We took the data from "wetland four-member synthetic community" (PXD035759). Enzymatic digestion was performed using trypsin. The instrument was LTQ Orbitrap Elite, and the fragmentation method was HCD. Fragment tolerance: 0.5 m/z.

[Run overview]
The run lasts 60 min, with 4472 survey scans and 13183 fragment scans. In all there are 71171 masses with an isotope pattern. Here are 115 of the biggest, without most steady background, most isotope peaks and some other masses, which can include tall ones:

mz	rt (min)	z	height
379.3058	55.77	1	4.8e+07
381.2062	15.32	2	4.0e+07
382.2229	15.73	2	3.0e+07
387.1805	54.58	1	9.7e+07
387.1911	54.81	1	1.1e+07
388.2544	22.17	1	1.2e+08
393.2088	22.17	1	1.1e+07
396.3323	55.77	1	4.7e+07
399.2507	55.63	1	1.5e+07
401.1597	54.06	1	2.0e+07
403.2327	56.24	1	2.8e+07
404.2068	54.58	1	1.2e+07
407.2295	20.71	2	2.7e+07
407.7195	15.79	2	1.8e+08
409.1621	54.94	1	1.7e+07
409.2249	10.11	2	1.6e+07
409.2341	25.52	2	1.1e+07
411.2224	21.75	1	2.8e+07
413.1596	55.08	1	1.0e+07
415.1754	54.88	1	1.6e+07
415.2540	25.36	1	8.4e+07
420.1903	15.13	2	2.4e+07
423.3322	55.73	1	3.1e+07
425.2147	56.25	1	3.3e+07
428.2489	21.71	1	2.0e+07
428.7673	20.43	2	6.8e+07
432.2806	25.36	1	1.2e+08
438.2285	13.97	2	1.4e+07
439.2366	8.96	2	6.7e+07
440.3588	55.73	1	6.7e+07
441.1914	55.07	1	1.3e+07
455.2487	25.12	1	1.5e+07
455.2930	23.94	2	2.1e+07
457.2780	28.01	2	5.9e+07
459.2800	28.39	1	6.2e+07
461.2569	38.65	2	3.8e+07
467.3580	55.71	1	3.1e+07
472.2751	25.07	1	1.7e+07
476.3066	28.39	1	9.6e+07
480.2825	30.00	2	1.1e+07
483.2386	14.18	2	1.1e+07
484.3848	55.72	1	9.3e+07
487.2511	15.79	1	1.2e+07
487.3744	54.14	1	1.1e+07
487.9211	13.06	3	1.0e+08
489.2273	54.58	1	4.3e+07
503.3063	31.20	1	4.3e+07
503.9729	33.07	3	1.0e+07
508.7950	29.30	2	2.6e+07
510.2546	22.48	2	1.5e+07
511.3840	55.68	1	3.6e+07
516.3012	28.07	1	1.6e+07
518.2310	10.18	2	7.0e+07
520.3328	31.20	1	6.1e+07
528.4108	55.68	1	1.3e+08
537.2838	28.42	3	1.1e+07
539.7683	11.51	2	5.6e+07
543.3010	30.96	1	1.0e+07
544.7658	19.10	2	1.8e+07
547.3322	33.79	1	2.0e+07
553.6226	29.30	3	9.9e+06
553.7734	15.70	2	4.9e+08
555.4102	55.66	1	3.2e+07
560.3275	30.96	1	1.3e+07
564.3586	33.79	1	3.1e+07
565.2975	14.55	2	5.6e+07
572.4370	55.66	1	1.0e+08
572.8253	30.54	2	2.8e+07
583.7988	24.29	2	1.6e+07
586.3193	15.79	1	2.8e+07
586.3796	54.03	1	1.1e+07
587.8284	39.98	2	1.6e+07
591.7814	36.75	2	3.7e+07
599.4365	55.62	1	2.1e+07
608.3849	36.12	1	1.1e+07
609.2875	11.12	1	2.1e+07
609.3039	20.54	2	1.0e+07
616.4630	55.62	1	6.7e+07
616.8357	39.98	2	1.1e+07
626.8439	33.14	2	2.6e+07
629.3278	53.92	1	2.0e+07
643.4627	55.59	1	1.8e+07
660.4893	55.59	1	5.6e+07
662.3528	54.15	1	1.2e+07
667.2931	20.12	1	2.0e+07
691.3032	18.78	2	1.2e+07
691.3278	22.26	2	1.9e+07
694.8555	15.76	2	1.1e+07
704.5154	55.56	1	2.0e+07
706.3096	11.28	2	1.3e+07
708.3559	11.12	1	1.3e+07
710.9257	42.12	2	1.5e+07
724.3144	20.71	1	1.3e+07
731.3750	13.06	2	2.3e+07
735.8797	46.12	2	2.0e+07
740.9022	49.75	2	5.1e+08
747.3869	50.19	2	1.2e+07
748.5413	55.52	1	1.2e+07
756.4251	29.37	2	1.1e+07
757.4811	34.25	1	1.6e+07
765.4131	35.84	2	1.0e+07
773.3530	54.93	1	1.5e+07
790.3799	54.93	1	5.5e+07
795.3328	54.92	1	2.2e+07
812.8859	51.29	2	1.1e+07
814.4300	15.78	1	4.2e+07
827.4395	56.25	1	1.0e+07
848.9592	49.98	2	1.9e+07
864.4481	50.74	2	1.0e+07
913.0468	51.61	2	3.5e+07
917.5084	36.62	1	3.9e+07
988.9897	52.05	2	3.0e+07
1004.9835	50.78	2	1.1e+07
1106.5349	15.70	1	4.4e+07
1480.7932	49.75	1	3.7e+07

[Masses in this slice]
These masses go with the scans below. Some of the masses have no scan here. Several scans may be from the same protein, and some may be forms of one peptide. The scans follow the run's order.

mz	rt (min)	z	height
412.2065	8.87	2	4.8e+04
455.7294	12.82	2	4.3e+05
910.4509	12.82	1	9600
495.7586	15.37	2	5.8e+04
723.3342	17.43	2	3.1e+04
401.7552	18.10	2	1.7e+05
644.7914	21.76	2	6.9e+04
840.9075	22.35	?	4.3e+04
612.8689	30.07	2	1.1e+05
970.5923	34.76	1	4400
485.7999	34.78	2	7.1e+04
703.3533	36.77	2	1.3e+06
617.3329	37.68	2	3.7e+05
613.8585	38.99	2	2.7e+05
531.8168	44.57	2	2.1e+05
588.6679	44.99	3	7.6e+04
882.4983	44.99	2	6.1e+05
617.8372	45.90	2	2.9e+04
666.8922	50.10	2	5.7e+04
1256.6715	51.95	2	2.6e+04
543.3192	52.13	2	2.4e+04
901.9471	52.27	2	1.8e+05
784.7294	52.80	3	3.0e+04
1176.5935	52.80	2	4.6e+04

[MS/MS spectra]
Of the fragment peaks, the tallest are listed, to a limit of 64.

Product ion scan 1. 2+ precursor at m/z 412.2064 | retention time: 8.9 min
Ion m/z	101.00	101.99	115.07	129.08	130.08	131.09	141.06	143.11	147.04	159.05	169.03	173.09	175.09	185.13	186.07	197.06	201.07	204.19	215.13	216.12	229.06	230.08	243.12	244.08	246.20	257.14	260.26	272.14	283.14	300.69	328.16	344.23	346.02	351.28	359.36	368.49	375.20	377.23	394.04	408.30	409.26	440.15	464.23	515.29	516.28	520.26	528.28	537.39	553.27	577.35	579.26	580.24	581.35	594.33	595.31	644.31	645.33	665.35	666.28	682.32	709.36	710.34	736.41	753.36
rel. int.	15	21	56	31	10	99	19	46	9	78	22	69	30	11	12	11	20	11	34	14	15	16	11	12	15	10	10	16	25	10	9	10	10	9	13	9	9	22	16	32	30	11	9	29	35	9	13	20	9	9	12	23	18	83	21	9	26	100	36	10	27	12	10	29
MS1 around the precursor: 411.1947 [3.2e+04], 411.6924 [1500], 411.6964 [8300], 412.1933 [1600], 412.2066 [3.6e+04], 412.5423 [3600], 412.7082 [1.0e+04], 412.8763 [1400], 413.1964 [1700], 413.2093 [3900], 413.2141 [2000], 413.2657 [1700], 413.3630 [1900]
Candidate: SAAGQAYR - 0.98
Source protein: Septum site-determining protein MinD (Ccel_2558, B8I6C1)
Annotation: y6 (665.35), a2 (131.09), y5 (594.33), b2 (159.05), y6 isotope (666.28), y1 (175.09), y3 (409.26), y5 isotope (595.31), y4 (537.39), b2-H2O (141.06), b3 (230.08), y7 (736.41), y4-NH3 (520.26)

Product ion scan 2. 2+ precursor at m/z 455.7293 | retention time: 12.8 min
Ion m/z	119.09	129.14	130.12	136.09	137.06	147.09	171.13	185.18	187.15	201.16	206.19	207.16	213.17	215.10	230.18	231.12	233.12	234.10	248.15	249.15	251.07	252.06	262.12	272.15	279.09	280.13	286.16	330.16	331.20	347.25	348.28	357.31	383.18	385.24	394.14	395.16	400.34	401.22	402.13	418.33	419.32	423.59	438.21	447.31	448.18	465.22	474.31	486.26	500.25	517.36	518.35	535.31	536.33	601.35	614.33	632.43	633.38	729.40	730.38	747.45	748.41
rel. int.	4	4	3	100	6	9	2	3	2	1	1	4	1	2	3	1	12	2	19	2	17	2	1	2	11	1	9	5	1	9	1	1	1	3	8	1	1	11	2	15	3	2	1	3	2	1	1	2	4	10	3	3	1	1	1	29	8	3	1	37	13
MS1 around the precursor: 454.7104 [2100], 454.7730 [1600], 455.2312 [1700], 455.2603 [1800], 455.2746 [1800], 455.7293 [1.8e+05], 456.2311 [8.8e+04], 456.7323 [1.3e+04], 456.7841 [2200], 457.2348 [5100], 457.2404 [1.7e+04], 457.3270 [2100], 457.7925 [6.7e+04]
Candidate: YDDVAVTK - 0.99
Source protein: serine-type D-Ala-D-Ala carboxypeptidase (Ccel_1749, B8I2V7)
Annotation: y7 (747.45), y6 (632.43), y2 (248.15), a2 (251.07), y4 (418.33), y7 isotope (748.41), b2 (279.09), y4-NH3 (401.22), y5 (517.36), y3 (347.25), y1 (147.09), y6 isotope (633.38), b3 (394.14), y3-NH3 (330.16), y1-H2O (129.14), y5-NH3 (500.25), y2-H2O (230.18), y4 isotope (419.32), y7-H2O (729.40), y5 isotope (518.35), y4-NH3 isotope (402.13), b3 isotope (395.16)

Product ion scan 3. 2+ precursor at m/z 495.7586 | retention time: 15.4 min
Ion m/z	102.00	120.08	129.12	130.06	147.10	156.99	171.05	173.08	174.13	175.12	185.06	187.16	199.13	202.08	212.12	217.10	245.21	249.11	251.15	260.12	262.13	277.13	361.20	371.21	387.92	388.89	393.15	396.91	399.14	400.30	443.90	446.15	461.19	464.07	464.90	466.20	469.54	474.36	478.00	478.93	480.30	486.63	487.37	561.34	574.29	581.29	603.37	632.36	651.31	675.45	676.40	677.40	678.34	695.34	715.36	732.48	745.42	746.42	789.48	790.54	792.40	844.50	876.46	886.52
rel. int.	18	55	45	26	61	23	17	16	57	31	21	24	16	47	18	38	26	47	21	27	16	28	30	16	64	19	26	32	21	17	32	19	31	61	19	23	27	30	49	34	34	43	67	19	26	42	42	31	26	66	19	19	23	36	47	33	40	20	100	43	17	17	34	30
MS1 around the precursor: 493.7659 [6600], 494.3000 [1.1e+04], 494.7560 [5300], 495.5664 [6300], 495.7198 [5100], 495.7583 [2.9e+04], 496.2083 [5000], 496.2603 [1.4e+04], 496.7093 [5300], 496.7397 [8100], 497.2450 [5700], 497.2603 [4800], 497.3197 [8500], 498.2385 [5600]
Candidate: NSGEELTIK - 0.99
Source protein: Flagellar hook-length control protein-like C-terminal domain-containing protein (Ccel_0718, B8I7U0)
Annotation: y7 (789.48), y1 (147.10), a2 (174.13), b2 (202.08), y1-H2O (129.12), y7 isotope (790.54), precursor-H2O^2 (486.63), y5 (603.37), y8 (876.46), y6 (732.48), y4 (474.36), y3 (361.20), y2 (260.12), b2-NH3 (185.06), b8 (844.50), b4-NH3 (371.21)

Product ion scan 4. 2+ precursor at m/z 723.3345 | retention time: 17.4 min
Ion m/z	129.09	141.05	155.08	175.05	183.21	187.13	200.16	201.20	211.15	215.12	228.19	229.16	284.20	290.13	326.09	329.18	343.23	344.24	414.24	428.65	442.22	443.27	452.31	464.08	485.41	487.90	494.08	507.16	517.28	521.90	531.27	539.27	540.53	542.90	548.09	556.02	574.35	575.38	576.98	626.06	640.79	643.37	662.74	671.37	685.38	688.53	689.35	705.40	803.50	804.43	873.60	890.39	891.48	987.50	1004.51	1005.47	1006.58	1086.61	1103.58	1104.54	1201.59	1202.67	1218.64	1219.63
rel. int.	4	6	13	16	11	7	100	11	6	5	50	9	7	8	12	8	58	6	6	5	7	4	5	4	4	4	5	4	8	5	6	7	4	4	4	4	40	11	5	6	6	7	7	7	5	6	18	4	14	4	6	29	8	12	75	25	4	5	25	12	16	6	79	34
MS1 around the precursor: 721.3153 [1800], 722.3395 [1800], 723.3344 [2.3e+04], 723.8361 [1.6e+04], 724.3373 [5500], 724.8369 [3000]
Candidate: NIDVNSNN[+0.9840]GNIDR - 0.95
Source protein: Putative phage major capsid protein (Ccel_3044, B8I904)
Annotation: a2 (200.16), y11 (1218.64), y9 (1004.51), b3 (343.23), b2 (228.19), y5 (574.35), y11 isotope (1219.63), y8 (890.39), y9 isotope (1005.47), y10 (1103.58), y6 (689.35), y1 (175.05), y11-NH3 (1201.59), y7 (803.50), y9-NH3 (987.50), y10 isotope (1104.54), b3-NH3 (326.09), y5 isotope (575.38), y4 (517.28), y2 (290.13), y8 isotope (891.48), y6-H2O (671.37), b6 (643.37), b4 (442.22), b5-NH3 (539.27), a4 (414.24), y11-NH3 isotope (1202.67), b2-NH3 (211.15), y10-NH3 (1086.61), y7 isotope (804.43)

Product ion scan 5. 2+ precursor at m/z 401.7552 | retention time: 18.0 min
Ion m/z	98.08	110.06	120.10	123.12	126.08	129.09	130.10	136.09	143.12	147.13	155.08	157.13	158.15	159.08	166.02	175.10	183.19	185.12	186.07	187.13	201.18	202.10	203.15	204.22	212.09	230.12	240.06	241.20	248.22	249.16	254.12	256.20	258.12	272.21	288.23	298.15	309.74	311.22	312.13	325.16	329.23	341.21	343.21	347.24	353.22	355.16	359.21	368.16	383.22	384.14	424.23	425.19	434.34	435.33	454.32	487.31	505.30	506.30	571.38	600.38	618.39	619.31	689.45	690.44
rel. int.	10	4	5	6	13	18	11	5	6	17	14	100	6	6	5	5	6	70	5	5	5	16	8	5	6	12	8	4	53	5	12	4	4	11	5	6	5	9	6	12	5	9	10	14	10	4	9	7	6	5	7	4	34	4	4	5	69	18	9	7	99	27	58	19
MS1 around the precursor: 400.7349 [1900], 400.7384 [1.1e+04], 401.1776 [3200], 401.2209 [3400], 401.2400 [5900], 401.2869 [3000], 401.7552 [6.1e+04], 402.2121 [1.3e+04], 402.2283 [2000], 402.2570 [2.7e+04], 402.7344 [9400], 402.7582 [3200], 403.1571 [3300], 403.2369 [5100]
Candidate: LAIASVTK - 0.99
Source protein: serine-type D-Ala-D-Ala carboxypeptidase (Ccel_1749, B8I2V7)
Annotation: a2 (157.13), y6 (618.39), b2 (185.12), y5 (505.30), y7 (689.45), y2 (248.22), y4 (434.34), y6 isotope (619.31), y7 isotope (690.44), y1-H2O (129.09), y5 isotope (506.30), y1 (147.13), y3 (347.24), y2-H2O (230.12), y6-H2O (600.38), b3 (298.15), y6^2 (309.74), y3-H2O (329.23), y5-H2O (487.31), y4 isotope (435.33)

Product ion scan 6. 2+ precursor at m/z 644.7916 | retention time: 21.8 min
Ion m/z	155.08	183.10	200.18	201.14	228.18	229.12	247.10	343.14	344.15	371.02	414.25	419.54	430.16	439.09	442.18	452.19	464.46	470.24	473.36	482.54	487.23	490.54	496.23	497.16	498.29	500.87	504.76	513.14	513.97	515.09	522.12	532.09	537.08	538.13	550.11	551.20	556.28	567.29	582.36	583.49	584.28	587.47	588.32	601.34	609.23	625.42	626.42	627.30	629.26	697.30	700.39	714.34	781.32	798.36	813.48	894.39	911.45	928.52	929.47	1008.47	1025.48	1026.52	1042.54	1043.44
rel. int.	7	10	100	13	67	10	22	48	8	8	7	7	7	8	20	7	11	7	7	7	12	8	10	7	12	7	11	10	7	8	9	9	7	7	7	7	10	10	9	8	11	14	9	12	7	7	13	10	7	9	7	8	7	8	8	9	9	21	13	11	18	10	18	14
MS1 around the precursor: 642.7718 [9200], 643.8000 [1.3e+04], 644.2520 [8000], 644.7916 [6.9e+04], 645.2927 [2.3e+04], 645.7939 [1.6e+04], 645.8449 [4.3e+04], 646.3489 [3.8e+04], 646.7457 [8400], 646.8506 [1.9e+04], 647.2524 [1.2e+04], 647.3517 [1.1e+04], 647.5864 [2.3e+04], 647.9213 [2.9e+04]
Relative to scan 4, this peptide measures about 157.09 Da lighter. The peaks in common include that scan's b2, b3 and b4. Moved by the same mass: scan 4's y6 to 532.09 (y5 here).
Candidate: NIDVNSNNGNID - 0.99
Source protein: Putative phage major capsid protein (Ccel_3044, B8I904)
Annotation: a2 (200.18), b2 (228.18), b3 (343.14), y2 (247.10), b9 (928.52), b4 (442.18), b10 (1042.54), b10-NH3 (1025.48), b10 isotope (1043.44), b9 isotope (929.47), b6-NH3 (626.42), b10-NH3 isotope (1026.52), b5 (556.28), b9-NH3 (911.45), y5 (532.09), y5-NH3 (515.09), b5-H2O (538.13), b6-H2O (625.42), y6-NH3 (629.26), a4 (414.25)

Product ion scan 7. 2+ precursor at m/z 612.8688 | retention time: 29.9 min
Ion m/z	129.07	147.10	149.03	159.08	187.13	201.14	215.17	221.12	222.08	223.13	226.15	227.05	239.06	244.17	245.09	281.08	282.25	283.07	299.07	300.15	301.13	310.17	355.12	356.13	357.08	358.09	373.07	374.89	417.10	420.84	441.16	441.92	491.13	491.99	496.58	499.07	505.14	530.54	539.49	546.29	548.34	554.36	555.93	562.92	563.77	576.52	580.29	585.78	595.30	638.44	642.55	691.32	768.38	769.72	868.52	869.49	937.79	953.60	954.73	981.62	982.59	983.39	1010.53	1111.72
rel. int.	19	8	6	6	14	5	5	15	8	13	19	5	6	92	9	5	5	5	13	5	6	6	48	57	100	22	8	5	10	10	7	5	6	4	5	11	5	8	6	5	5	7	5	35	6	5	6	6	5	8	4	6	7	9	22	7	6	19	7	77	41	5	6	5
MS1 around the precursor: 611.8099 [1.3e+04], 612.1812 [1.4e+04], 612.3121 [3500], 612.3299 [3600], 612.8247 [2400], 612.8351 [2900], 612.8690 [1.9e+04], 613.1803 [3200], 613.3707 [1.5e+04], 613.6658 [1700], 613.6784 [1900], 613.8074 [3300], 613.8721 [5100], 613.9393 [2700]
Candidate: IDDLGRVVIPK - 0.60; or VDELGRVVIPK - 0.25
The fragments do not clearly separate these candidates.
Source protein: Transcriptional regulator, AbrB family (Ccel_3088, B8I054), if the peptide is right
Annotation under the best match: y3 (357.08), y2 (244.17), b9 (981.62), y6^2 (356.13), b9 isotope (982.59), b8 (868.52), y3 isotope (358.09), y2-H2O (226.15), y1-H2O (129.07), a9 (953.60), y9^2 (499.07), y1 (147.10), b8 isotope (869.49), a2 (201.14), y10 (1111.72)

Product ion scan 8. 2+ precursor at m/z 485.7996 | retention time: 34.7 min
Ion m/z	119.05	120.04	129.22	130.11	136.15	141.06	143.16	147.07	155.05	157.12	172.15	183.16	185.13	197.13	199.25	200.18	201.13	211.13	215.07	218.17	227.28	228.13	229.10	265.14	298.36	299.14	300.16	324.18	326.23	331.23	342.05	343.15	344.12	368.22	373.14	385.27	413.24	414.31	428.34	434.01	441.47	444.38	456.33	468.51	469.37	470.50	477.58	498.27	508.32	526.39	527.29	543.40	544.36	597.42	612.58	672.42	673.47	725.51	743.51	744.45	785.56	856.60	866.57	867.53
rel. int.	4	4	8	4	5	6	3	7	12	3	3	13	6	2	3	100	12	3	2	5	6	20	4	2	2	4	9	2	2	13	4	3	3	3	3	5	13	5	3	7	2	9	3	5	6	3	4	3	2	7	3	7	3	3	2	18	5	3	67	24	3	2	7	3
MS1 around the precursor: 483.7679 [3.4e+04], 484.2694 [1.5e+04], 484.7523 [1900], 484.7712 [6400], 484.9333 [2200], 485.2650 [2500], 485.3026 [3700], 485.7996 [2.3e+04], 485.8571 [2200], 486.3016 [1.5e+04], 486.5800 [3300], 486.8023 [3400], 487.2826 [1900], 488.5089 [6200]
Candidate: NIAEVILAK - 0.99
Source protein: Replicative DNA helicase (Ccel_0082, B8I4B6)
Annotation: a2 (200.18), y7 (743.51), y7 isotope (744.45), b2 (228.13), y6 (672.42), y3 (331.23), y4 (444.38), y5-NH3 (526.39), y1 (147.07), y5 (543.40), y2 (218.17), y6 isotope (673.47), b3 (299.14), y5 isotope (544.36), b2-NH3 (211.13), b4 (428.34), y8 (856.60)

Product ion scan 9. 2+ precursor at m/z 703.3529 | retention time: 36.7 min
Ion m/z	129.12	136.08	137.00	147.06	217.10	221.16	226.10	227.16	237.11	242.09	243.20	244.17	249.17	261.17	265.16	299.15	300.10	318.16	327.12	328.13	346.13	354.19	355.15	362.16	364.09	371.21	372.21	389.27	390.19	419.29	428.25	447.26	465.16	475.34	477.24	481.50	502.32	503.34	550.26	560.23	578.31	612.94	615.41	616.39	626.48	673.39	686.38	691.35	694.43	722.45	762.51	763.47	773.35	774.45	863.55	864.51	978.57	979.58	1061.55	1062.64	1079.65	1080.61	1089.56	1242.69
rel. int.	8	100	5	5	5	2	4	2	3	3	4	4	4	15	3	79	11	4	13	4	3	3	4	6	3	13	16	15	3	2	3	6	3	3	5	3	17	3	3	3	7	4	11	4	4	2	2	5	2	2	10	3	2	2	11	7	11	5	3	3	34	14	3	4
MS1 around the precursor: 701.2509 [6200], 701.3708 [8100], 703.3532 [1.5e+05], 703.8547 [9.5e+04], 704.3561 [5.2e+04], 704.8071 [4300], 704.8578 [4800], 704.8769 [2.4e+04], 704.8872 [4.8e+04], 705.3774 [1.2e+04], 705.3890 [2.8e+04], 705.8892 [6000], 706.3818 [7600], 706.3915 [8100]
Candidate: YYTDTFLIQNK - 0.99
Source protein: Putative phage major capsid protein (Ccel_3044, B8I904)
Annotation: a2 (299.15), y9 (1079.65), y4 (502.32), y3-NH3 (372.21), y2 (261.17), y3 (389.27), y9 isotope (1080.61), b2 (327.12), y3-H2O (371.21), y8 (978.57), y5 (615.41), y7 (863.55), y6 (762.51), y1-H2O (129.12), y7 isotope (864.51), y1 (147.06), y8 isotope (979.58), y2-H2O (243.20), y4 isotope (503.34), y9-H2O (1061.55), b3 (428.25), y6 isotope (763.47), y3 isotope (390.19), precursor-H2O^2 (694.43), b6-H2O (773.35)

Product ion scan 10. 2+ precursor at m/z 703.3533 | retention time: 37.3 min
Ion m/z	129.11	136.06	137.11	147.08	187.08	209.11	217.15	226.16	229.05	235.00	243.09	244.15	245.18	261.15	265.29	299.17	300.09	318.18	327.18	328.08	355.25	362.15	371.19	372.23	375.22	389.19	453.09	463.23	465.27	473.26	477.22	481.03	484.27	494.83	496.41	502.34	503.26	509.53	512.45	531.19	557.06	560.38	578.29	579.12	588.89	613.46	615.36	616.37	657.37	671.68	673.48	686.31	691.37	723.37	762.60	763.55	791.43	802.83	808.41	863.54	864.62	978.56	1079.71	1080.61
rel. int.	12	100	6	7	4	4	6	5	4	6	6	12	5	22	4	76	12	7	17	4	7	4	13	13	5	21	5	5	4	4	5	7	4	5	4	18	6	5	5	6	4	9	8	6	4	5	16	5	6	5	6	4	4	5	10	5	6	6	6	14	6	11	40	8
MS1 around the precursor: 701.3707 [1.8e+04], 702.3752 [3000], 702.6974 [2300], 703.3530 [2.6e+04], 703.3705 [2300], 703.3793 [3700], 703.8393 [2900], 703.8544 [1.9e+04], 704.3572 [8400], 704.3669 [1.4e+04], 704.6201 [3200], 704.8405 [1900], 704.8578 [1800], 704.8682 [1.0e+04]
The same precursor as scan 9. Recurring here: scan 9's y2, y3, y4, y5, y6, y7, y8 and y9.
Candidate: YYTDTFLIQNK - 0.99
Source protein: Putative phage major capsid protein (Ccel_3044, B8I904)
Annotation: a2 (299.17), y9 (1079.71), y2 (261.15), y3 (389.19), y4 (502.34), b2 (327.18), y5 (615.36), y7 (863.54), y3-NH3 (372.23), y3-H2O (371.19), y2-NH3 (244.15), y1-H2O (129.11), y8 (978.56), y6 (762.60), y9 isotope (1080.61), y1 (147.08), y4 isotope (503.26), y2-H2O (243.09), b6 (791.43), y7 isotope (864.62), y6 isotope (763.55), y4-H2O (484.27)

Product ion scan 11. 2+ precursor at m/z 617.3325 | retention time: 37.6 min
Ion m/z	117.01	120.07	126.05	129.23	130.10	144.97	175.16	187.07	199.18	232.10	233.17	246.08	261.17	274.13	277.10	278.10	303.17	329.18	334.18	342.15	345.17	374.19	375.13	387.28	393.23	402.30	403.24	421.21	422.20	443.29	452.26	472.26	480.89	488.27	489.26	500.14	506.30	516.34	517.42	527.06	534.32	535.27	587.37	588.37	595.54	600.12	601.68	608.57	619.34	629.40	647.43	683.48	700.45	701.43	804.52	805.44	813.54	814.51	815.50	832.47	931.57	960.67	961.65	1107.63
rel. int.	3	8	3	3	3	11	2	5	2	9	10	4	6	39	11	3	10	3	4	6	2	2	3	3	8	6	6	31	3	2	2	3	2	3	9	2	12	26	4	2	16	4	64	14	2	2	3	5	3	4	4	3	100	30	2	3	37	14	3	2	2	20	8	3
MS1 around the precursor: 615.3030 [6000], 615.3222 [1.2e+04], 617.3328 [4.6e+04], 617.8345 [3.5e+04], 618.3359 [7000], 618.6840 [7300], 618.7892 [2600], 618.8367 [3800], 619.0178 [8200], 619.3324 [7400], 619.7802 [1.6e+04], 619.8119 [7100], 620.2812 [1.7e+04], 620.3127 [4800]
Candidate: SGEFILANVAGR - 0.99
Source protein: TrkA-N domain protein (Ccel_2083, B8I3Z5)
Annotation: y7 (700.45), y6 (587.37), b3 (274.13), y8 (813.54), b4 (421.21), y7 isotope (701.43), y5 (516.34), y9 (960.67), b5 (534.32), y8 isotope (814.51), y6 isotope (588.37), a5 (506.30), b2 (144.97), y3 (303.17), y2 (232.10), a4 (393.23), Imm-F (120.07), y9 isotope (961.65), y4 (402.30), b5 isotope (535.27), b6 (647.43), b6-H2O (629.40), a3 (246.08), y5 isotope (517.42), b4 isotope (422.20), a2 (117.01), y7-NH3 (683.48), a6 (619.34), y9^2 (480.89), b8 (832.47), b9 (931.57), y1 (175.16)

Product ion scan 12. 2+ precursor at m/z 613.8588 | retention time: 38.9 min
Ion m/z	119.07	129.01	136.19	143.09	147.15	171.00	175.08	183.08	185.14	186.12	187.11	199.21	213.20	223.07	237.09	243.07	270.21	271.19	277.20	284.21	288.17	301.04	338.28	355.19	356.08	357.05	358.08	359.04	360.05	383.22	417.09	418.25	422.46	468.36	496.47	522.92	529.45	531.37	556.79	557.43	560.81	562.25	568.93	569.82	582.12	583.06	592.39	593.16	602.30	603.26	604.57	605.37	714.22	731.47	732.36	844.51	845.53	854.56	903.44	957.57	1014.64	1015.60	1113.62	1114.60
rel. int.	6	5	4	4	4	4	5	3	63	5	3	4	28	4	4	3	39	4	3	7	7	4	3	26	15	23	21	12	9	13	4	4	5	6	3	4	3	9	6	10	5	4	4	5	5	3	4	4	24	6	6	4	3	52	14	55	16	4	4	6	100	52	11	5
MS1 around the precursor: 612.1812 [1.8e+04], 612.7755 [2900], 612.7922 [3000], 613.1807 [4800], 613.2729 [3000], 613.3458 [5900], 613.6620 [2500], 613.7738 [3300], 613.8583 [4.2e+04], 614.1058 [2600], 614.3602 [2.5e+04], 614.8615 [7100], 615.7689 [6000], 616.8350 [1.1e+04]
Candidate: IVGLLEANELR - 0.99
Source protein: Septum site-determining protein MinD (Ccel_2558, B8I6C1)
Annotation: y9 (1014.64), a2 (185.14), y7 (844.51), y6 (731.47), y9 isotope (1015.60), b3 (270.21), b2 (213.20), a4 (355.19), y5 (602.30), y7 isotope (845.53), y6 isotope (732.36), b4 (383.22), y10 (1113.62), y10^2 (557.43), y4 (531.37), y2 (288.17), a5 (468.36), y8 (957.57), y5 isotope (603.26), y10 isotope (1114.60), y1 (175.08), y3 (417.09), b5 (496.47)

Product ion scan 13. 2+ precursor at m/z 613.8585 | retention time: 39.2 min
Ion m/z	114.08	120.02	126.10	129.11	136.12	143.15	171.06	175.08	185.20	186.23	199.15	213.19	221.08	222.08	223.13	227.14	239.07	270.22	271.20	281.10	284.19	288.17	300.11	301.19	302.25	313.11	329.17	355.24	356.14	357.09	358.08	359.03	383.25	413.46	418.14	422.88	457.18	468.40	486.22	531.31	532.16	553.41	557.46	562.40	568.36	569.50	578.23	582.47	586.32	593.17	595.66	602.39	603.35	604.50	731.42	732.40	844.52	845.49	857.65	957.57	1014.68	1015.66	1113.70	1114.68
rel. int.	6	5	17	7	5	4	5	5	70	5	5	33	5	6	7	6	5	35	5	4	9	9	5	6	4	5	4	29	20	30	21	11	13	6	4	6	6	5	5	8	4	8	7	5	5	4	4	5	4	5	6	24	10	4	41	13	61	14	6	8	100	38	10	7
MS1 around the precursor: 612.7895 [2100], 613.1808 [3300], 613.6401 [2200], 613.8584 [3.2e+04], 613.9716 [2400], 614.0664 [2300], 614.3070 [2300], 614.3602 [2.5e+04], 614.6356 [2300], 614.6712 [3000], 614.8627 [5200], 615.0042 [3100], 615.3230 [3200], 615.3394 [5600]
The same precursor as scan 12 and at about the same time. Recurring here: scan 12's y4, y5, y6, y7, y8, y9, y10 and y10^2.
Candidate: IVGLLEANELR - 0.99
Source protein: Septum site-determining protein MinD (Ccel_2558, B8I6C1)
Annotation: y9 (1014.68), a2 (185.20), y7 (844.52), y6 (731.42), y9 isotope (1015.66), b3 (270.22), b2 (213.19), a4 (355.24), y5 (602.39), y7 isotope (845.49), b4 (383.25), y6 isotope (732.40), y10 (1113.70), y5 isotope (603.35), y2 (288.17), y8 (957.57), y4 (531.31), y10^2 (557.46), y10 isotope (1114.68), y7^2 (422.88), y1 (175.08), a5 (468.40)

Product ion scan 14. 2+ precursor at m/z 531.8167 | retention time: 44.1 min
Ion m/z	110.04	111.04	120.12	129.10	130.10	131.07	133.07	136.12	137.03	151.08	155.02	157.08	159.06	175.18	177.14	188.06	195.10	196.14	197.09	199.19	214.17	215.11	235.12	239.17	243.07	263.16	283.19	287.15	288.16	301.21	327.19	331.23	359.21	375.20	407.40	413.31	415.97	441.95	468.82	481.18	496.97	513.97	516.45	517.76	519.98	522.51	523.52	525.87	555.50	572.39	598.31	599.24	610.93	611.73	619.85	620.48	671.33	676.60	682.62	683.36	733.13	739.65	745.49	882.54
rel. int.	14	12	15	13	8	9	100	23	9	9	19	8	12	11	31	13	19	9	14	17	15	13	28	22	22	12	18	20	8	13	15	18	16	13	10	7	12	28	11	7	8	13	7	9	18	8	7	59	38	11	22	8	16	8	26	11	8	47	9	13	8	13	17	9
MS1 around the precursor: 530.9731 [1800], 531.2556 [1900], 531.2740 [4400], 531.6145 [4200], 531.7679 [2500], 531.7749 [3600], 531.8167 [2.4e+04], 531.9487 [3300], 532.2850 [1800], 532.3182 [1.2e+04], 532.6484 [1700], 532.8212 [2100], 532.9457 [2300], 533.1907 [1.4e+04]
Candidate: unassigned

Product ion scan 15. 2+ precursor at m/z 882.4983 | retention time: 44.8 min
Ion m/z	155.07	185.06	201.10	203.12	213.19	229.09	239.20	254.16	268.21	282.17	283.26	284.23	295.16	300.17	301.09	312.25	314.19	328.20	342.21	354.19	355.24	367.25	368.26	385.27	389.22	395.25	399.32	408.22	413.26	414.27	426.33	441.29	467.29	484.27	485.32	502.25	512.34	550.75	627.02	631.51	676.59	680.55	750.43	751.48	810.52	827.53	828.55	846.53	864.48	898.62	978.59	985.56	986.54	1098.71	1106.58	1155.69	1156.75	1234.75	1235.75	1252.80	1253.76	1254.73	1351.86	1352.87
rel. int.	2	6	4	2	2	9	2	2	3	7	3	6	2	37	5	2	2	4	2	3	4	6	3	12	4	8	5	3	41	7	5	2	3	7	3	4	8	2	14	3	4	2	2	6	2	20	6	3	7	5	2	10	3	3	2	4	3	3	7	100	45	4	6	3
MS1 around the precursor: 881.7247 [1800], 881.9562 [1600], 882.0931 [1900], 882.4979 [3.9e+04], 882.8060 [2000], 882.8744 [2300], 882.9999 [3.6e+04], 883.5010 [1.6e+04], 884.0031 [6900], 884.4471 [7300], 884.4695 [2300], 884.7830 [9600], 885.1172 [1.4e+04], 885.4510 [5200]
Candidate: EVALVPGLSAPVEINQK - 0.99
Source protein: serine-type D-Ala-D-Ala carboxypeptidase (Ccel_1749, B8I2V7)
Annotation: y12 (1252.80), y12 isotope (1253.76), b4 (413.26), b3 (300.17), y7 (827.53), y12^2 (627.02), a4 (385.27), y9 (985.56), b2 (229.09), b4-H2O (395.25), b5 (512.34), y12-NH3 (1235.75), b3-H2O (282.17), b4 isotope (414.27), y7 isotope (828.55), a8 (751.48), y13 (1351.86), y8 (898.62), a2 (201.10), y3 (389.22), y11 (1155.69), y13^2 (676.59), y4 (502.25), y10 (1098.71), y9 isotope (986.54), y13 isotope (1352.87), y5 (631.51), y11 isotope (1156.75), y7-NH3 (810.52)

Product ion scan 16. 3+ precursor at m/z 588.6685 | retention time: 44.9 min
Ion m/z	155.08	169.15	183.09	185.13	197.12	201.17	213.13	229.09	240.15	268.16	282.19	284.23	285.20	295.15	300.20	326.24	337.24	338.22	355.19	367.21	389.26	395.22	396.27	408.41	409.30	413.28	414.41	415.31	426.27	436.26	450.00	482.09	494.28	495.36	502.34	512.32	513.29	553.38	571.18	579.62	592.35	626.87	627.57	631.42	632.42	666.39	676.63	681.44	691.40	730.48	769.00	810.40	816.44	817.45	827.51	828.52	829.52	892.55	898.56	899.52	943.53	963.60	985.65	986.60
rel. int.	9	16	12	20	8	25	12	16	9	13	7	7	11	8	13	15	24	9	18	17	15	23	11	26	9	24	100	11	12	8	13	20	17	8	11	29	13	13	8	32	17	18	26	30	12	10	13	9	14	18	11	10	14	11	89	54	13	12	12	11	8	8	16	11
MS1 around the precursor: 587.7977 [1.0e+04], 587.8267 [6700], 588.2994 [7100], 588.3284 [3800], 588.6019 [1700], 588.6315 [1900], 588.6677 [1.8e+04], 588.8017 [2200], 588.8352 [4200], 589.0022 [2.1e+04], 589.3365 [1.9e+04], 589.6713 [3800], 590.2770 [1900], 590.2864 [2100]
Same neutral mass as scan 15, in a different charge state and at about the same time. The peaks in common include scan 15's y3, y4, y5, y7, y8, y9, y12^2 and y13^2.
Candidate: EVALVPGLSAPVEINQK - 0.99
Source protein: serine-type D-Ala-D-Ala carboxypeptidase (Ccel_1749, B8I2V7)
Annotation: y7^2 (414.41), y7 (827.51), y7 isotope (828.52), y5 (631.42), b5 (512.32), a2 (201.17), b4 (413.28), y12^2 (626.87), y6 (730.48), y9 (985.65), b2 (229.09), y3 (389.26), y13^2 (676.63), y8^2 (450.00), b3 (300.20), b5 isotope (513.29), y5 isotope (632.42), y8 (898.56), y9 isotope (986.60), y4 (502.34), b7 (666.39), b3-H2O (282.19)

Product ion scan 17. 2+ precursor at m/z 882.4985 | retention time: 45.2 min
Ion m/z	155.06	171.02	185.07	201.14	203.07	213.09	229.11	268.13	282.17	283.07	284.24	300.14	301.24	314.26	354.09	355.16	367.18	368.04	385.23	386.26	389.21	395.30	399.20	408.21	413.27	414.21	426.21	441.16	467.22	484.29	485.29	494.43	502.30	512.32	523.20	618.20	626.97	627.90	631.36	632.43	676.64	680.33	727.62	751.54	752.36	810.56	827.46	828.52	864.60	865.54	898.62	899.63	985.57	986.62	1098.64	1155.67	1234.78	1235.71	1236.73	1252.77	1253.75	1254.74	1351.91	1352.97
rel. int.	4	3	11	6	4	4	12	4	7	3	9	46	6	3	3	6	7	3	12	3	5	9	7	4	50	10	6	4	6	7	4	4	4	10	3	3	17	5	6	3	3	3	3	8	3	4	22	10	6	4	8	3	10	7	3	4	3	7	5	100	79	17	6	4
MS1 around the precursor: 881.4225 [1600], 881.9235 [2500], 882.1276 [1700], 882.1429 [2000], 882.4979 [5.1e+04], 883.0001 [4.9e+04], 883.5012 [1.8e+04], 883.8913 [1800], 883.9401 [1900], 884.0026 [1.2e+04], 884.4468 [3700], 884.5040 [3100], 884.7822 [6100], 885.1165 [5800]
The same precursor as scan 15 and at about the same time. Shared peaks include that scan's y7, y8, y9, y10, y11, y12, y12^2 and y13.
Candidate: EVALVPGLSAPVEINQK - 0.99
Source protein: serine-type D-Ala-D-Ala carboxypeptidase (Ccel_1749, B8I2V7)
Annotation: y12 (1252.77), y12 isotope (1253.75), b4 (413.27), b3 (300.14), y7 (827.46), y12^2 (626.97), a4 (385.23), b2 (229.11), b4 isotope (414.21), y9 (985.57), b5 (512.32), y7 isotope (828.52), b4-H2O (395.30), a8 (751.54), y8 (898.62), y12-NH3 (1235.71), b3-H2O (282.17), y9 isotope (986.62), a2 (201.14), y5 (631.36), y13 (1351.91), y3 (389.21), y12-NH3 isotope (1236.73), y13 isotope (1352.97), y11 (1155.67), b5-H2O (494.43), y4 (502.30), y8 isotope (899.63), y5 isotope (632.43), y10 (1098.64)

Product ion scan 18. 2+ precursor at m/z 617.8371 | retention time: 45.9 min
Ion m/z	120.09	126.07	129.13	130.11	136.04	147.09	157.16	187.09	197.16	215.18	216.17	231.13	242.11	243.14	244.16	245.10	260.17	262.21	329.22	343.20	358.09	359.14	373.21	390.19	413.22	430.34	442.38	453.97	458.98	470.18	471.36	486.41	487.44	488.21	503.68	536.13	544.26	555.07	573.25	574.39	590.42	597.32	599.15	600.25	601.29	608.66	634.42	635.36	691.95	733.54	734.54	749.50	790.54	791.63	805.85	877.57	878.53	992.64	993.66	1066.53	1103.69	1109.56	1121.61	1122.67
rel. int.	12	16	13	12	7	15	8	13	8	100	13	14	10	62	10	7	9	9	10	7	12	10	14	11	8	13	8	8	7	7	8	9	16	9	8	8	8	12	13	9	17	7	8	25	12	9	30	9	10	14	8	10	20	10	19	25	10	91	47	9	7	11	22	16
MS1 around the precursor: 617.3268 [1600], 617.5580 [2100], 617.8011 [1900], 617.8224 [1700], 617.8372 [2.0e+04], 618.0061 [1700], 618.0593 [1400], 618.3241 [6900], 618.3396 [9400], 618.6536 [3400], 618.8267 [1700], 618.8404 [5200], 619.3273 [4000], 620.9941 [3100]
Candidate: LEDSGVFNILK - 0.99
Source protein: Flagellar hook-length control protein-like C-terminal domain-containing protein (Ccel_0718, B8I7U0)
Annotation: a2 (215.18), y9 (992.64), b2 (243.14), y9 isotope (993.66), y5 (634.42), y8 (877.57), y10 (1121.61), y7 (790.54), y4 (487.44), y10 isotope (1122.67), y1 (147.09), y3 (373.21), y6 (733.54), y1-H2O (129.13), Imm-F (120.09), b3 (358.09), y7 isotope (791.63), y8 isotope (878.53), y2-H2O (242.11), y5 isotope (635.36), y2 (260.17), y6 isotope (734.54), y10-H2O (1103.69), y4-NH3 (470.18)

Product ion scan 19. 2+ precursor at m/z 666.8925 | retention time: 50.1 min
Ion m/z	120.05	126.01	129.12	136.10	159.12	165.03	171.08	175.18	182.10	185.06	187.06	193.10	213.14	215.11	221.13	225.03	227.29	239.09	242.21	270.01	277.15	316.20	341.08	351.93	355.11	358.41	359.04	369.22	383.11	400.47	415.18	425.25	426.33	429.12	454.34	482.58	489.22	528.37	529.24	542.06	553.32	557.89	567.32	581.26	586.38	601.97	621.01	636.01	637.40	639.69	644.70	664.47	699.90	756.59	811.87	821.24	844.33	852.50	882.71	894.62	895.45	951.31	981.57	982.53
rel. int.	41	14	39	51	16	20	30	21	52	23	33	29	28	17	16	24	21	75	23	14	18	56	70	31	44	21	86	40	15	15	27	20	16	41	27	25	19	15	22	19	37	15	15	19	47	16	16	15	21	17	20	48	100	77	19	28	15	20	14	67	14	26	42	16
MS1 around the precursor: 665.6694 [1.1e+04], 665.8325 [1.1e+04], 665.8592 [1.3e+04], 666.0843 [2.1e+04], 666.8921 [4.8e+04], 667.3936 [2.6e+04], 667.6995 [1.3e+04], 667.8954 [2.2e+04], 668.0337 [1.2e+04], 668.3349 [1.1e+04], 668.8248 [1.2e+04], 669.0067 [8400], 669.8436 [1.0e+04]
Candidate: IKVILVGEELGY - 0.98
Source protein: LUD domain-containing protein (Ccel_2993, B8I8V5)
Annotation: y2 (239.09), y1 (182.10), Imm-Y (136.10), b9 (981.57), b4 (454.34), b2 (242.21), b8 (852.50), b9 isotope (982.53), y2-H2O (221.13), b5 (567.32)

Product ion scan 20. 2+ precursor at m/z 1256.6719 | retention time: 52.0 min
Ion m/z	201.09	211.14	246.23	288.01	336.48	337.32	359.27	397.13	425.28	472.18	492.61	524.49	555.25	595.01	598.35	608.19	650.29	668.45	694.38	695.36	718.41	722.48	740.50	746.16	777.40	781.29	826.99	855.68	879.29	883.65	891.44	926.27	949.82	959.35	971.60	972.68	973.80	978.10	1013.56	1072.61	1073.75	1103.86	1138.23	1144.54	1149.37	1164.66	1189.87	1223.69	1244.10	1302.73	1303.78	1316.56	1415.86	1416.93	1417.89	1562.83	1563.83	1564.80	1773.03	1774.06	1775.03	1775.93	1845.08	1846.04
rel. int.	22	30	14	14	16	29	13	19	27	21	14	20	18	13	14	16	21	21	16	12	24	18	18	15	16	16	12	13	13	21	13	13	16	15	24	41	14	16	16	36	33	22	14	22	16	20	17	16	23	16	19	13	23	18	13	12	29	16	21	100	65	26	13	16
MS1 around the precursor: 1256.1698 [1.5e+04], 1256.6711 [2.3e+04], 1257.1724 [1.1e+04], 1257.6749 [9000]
Candidate: ALGPLSEAPIFIDDTPGVSITEIR via the M+1 peak - 0.90
Source protein: Replicative DNA helicase (Ccel_0082, B8I4B6)
Annotation: y10 (1072.61), y6 (718.41), y9 (971.60), y13 (1415.86), y16 (1773.03), b7 (668.45), b8-NH3 (722.48), y13 isotope (1416.93), y12 (1302.73), y18-H2O^2 (978.10), y14 (1562.83)

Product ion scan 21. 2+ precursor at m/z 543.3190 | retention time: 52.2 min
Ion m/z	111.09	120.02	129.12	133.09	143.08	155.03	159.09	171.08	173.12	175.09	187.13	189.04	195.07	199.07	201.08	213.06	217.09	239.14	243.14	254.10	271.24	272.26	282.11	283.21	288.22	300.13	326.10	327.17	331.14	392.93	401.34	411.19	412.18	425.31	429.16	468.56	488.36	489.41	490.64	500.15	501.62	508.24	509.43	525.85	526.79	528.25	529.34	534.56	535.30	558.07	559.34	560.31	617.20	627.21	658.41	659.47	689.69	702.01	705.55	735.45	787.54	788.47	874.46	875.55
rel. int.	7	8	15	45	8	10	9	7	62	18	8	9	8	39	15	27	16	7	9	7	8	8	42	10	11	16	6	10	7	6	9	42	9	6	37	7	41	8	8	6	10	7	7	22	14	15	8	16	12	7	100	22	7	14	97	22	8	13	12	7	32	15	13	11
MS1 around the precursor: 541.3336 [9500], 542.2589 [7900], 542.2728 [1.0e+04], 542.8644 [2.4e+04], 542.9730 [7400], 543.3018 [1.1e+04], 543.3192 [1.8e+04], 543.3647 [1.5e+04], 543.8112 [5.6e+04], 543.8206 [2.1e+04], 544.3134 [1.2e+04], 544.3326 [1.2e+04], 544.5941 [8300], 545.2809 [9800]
Candidate: no reliable match

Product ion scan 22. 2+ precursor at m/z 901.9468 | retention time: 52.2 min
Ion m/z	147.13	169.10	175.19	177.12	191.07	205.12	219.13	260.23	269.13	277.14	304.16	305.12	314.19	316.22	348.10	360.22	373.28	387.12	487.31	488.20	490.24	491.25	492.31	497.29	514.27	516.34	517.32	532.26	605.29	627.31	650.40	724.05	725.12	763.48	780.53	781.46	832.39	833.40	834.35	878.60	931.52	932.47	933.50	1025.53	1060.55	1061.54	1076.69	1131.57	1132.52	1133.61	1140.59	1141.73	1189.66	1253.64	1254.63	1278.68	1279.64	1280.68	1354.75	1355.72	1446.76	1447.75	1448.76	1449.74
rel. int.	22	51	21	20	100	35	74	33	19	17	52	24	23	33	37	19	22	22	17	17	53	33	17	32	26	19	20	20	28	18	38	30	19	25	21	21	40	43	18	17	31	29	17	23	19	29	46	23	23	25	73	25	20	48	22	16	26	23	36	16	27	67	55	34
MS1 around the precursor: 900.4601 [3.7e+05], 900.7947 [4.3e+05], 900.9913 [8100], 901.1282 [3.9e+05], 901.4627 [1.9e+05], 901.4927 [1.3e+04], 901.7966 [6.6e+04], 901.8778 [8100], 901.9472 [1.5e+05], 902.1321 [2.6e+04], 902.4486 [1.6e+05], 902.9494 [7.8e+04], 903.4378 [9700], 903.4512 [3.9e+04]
Candidate: AFETTIDM[+15.9949]DIYNILK - 0.99
Source protein: YlxR domain-containing protein (Ccel_0455, B8I6E5)
Annotation: a2 (191.07), b2 (219.13), y9 (1140.59), y10 (1253.64), y5 (650.40), b3 (348.10), y11 (1354.75), y2 (260.23), y9 isotope (1141.73), y6 (763.48), y8 (1025.53), y1 (147.13), y3 (373.28), y10 isotope (1254.63), b5-H2O (532.26), y10^2 (627.31), y7 (878.60), y4 (487.31), y11 isotope (1355.72)

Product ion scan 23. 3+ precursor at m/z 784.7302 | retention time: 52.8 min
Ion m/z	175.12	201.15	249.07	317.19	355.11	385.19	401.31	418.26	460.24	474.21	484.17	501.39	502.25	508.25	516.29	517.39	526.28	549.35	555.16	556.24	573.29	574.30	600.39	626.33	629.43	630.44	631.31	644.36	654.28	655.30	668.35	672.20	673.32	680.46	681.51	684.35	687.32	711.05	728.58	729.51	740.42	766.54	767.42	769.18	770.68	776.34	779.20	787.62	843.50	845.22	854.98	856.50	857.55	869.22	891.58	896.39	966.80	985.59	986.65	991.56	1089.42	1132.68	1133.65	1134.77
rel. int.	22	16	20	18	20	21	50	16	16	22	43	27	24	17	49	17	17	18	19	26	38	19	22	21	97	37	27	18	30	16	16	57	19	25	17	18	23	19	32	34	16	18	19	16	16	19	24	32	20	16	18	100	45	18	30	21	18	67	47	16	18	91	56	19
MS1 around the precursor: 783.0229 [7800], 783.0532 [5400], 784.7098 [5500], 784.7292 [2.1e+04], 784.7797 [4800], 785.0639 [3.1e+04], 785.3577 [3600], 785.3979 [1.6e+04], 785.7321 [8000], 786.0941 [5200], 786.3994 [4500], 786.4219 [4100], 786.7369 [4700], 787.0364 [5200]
Candidate: EGDTVAVGGSM[+15.9949]SLFEAGVIDLLR - 0.99
Source protein: LUD domain-containing protein (Ccel_2993, B8I8V5)
Annotation: y8 (856.50), y5 (629.43), y10 (1132.68), y9 (985.59), b7 (672.20), y10 isotope (1133.65), y3 (401.31), y4 (516.29), y9 isotope (986.65), y8 isotope (857.55), b6 (573.29), y5 isotope (630.44), b8 (729.51), y6 (728.58), b7-H2O (654.28), a5 (474.21), y1 (175.12), b4-H2O (385.19), b7 isotope (673.32), b22^2 or b12-H2O (1089.42), b14^2 (684.35), a7 (644.36), y4 isotope (517.39), y13^2 (740.42), y3^2 (201.15), b7-H2O isotope (655.30)

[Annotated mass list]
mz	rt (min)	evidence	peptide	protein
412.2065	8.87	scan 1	SAAGQAYR	Septum site-determining protein MinD (B8I6C1)
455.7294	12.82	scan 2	YDDVAVTK	serine-type D-Ala-D-Ala carboxypeptidase (B8I2V7)
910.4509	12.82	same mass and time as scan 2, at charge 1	YDDVAVTK	serine-type D-Ala-D-Ala carboxypeptidase (B8I2V7)
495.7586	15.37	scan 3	NSGEELTIK	Flagellar hook-length control protein-like C-terminal domain-containing protein (B8I7U0)
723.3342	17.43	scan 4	NIDVNSNN[+0.9840]GNIDR	Putative phage major capsid protein (B8I904)
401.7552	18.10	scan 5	LAIASVTK	serine-type D-Ala-D-Ala carboxypeptidase (B8I2V7)
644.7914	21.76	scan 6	NIDVNSNNGNID	Putative phage major capsid protein (B8I904)
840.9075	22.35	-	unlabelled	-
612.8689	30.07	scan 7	IDDLGRVVIPK (uncertain)	Transcriptional regulator, AbrB family (B8I054), if the peptide is right
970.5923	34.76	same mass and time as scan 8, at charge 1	NIAEVILAK	Replicative DNA helicase (B8I4B6)
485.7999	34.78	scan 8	NIAEVILAK	Replicative DNA helicase (B8I4B6)
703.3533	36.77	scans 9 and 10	YYTDTFLIQNK	Putative phage major capsid protein (B8I904)
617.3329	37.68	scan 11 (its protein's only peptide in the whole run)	SGEFILANVAGR	TrkA-N domain protein (B8I3Z5) (rests on one peptide)
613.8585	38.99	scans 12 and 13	IVGLLEANELR	Septum site-determining protein MinD (B8I6C1)
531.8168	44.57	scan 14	unlabelled	-
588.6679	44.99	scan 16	EVALVPGLSAPVEINQK	serine-type D-Ala-D-Ala carboxypeptidase (B8I2V7)
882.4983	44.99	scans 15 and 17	EVALVPGLSAPVEINQK	serine-type D-Ala-D-Ala carboxypeptidase (B8I2V7)
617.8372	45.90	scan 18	LEDSGVFNILK	Flagellar hook-length control protein-like C-terminal domain-containing protein (B8I7U0)
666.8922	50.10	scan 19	IKVILVGEELGY	LUD domain-containing protein (B8I8V5)
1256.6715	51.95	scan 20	ALGPLSEAPIFIDDTPGVSITEIR via the M+1 peak	Replicative DNA helicase (B8I4B6)
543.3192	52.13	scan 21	unlabelled	-
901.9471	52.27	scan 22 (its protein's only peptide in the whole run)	AFETTIDM[+15.9949]DIYNILK	YlxR domain-containing protein (B8I6E5) (rests on one peptide)
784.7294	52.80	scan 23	EGDTVAVGGSM[+15.9949]SLFEAGVIDLLR	LUD domain-containing protein (B8I8V5)
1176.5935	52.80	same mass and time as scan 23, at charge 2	EGDTVAVGGSM[+15.9949]SLFEAGVIDLLR	LUD domain-containing protein (B8I8V5)

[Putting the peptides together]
- Scans 1, 12 and 13: 2 peptides of Septum site-determining protein MinD (Ccel_2558, B8I6C1). These scans cover residues 155-165 and 224-231 of its 266 residues.
- Scans 2, 5, 15, 16 and 17: 3 peptides of serine-type D-Ala-D-Ala carboxypeptidase (Ccel_1749, B8I2V7). These scans cover residues 39-46, 81-88 and 346-362 of its 408 residues.
- Scans 3 and 18: 2 peptides of Flagellar hook-length control protein-like C-terminal domain-containing protein (Ccel_0718, B8I7U0). These scans cover residues 37-45 and 529-539 of its 592 residues.
- Scans 4, 6, 9 and 10: 3 peptides of Putative phage major capsid protein (Ccel_3044, B8I904). These scans cover residues 190-202 and 279-289 of its 301 residues.
- Scans 8 and 20: 2 peptides of Replicative DNA helicase (Ccel_0082, B8I4B6). These scans cover residues 279-302 and 410-418 of its 446 residues.
- Scans 19 and 23: 2 peptides of LUD domain-containing protein (Ccel_2993, B8I8V5). These scans cover residues 46-68 and 213-224 of its 224 residues.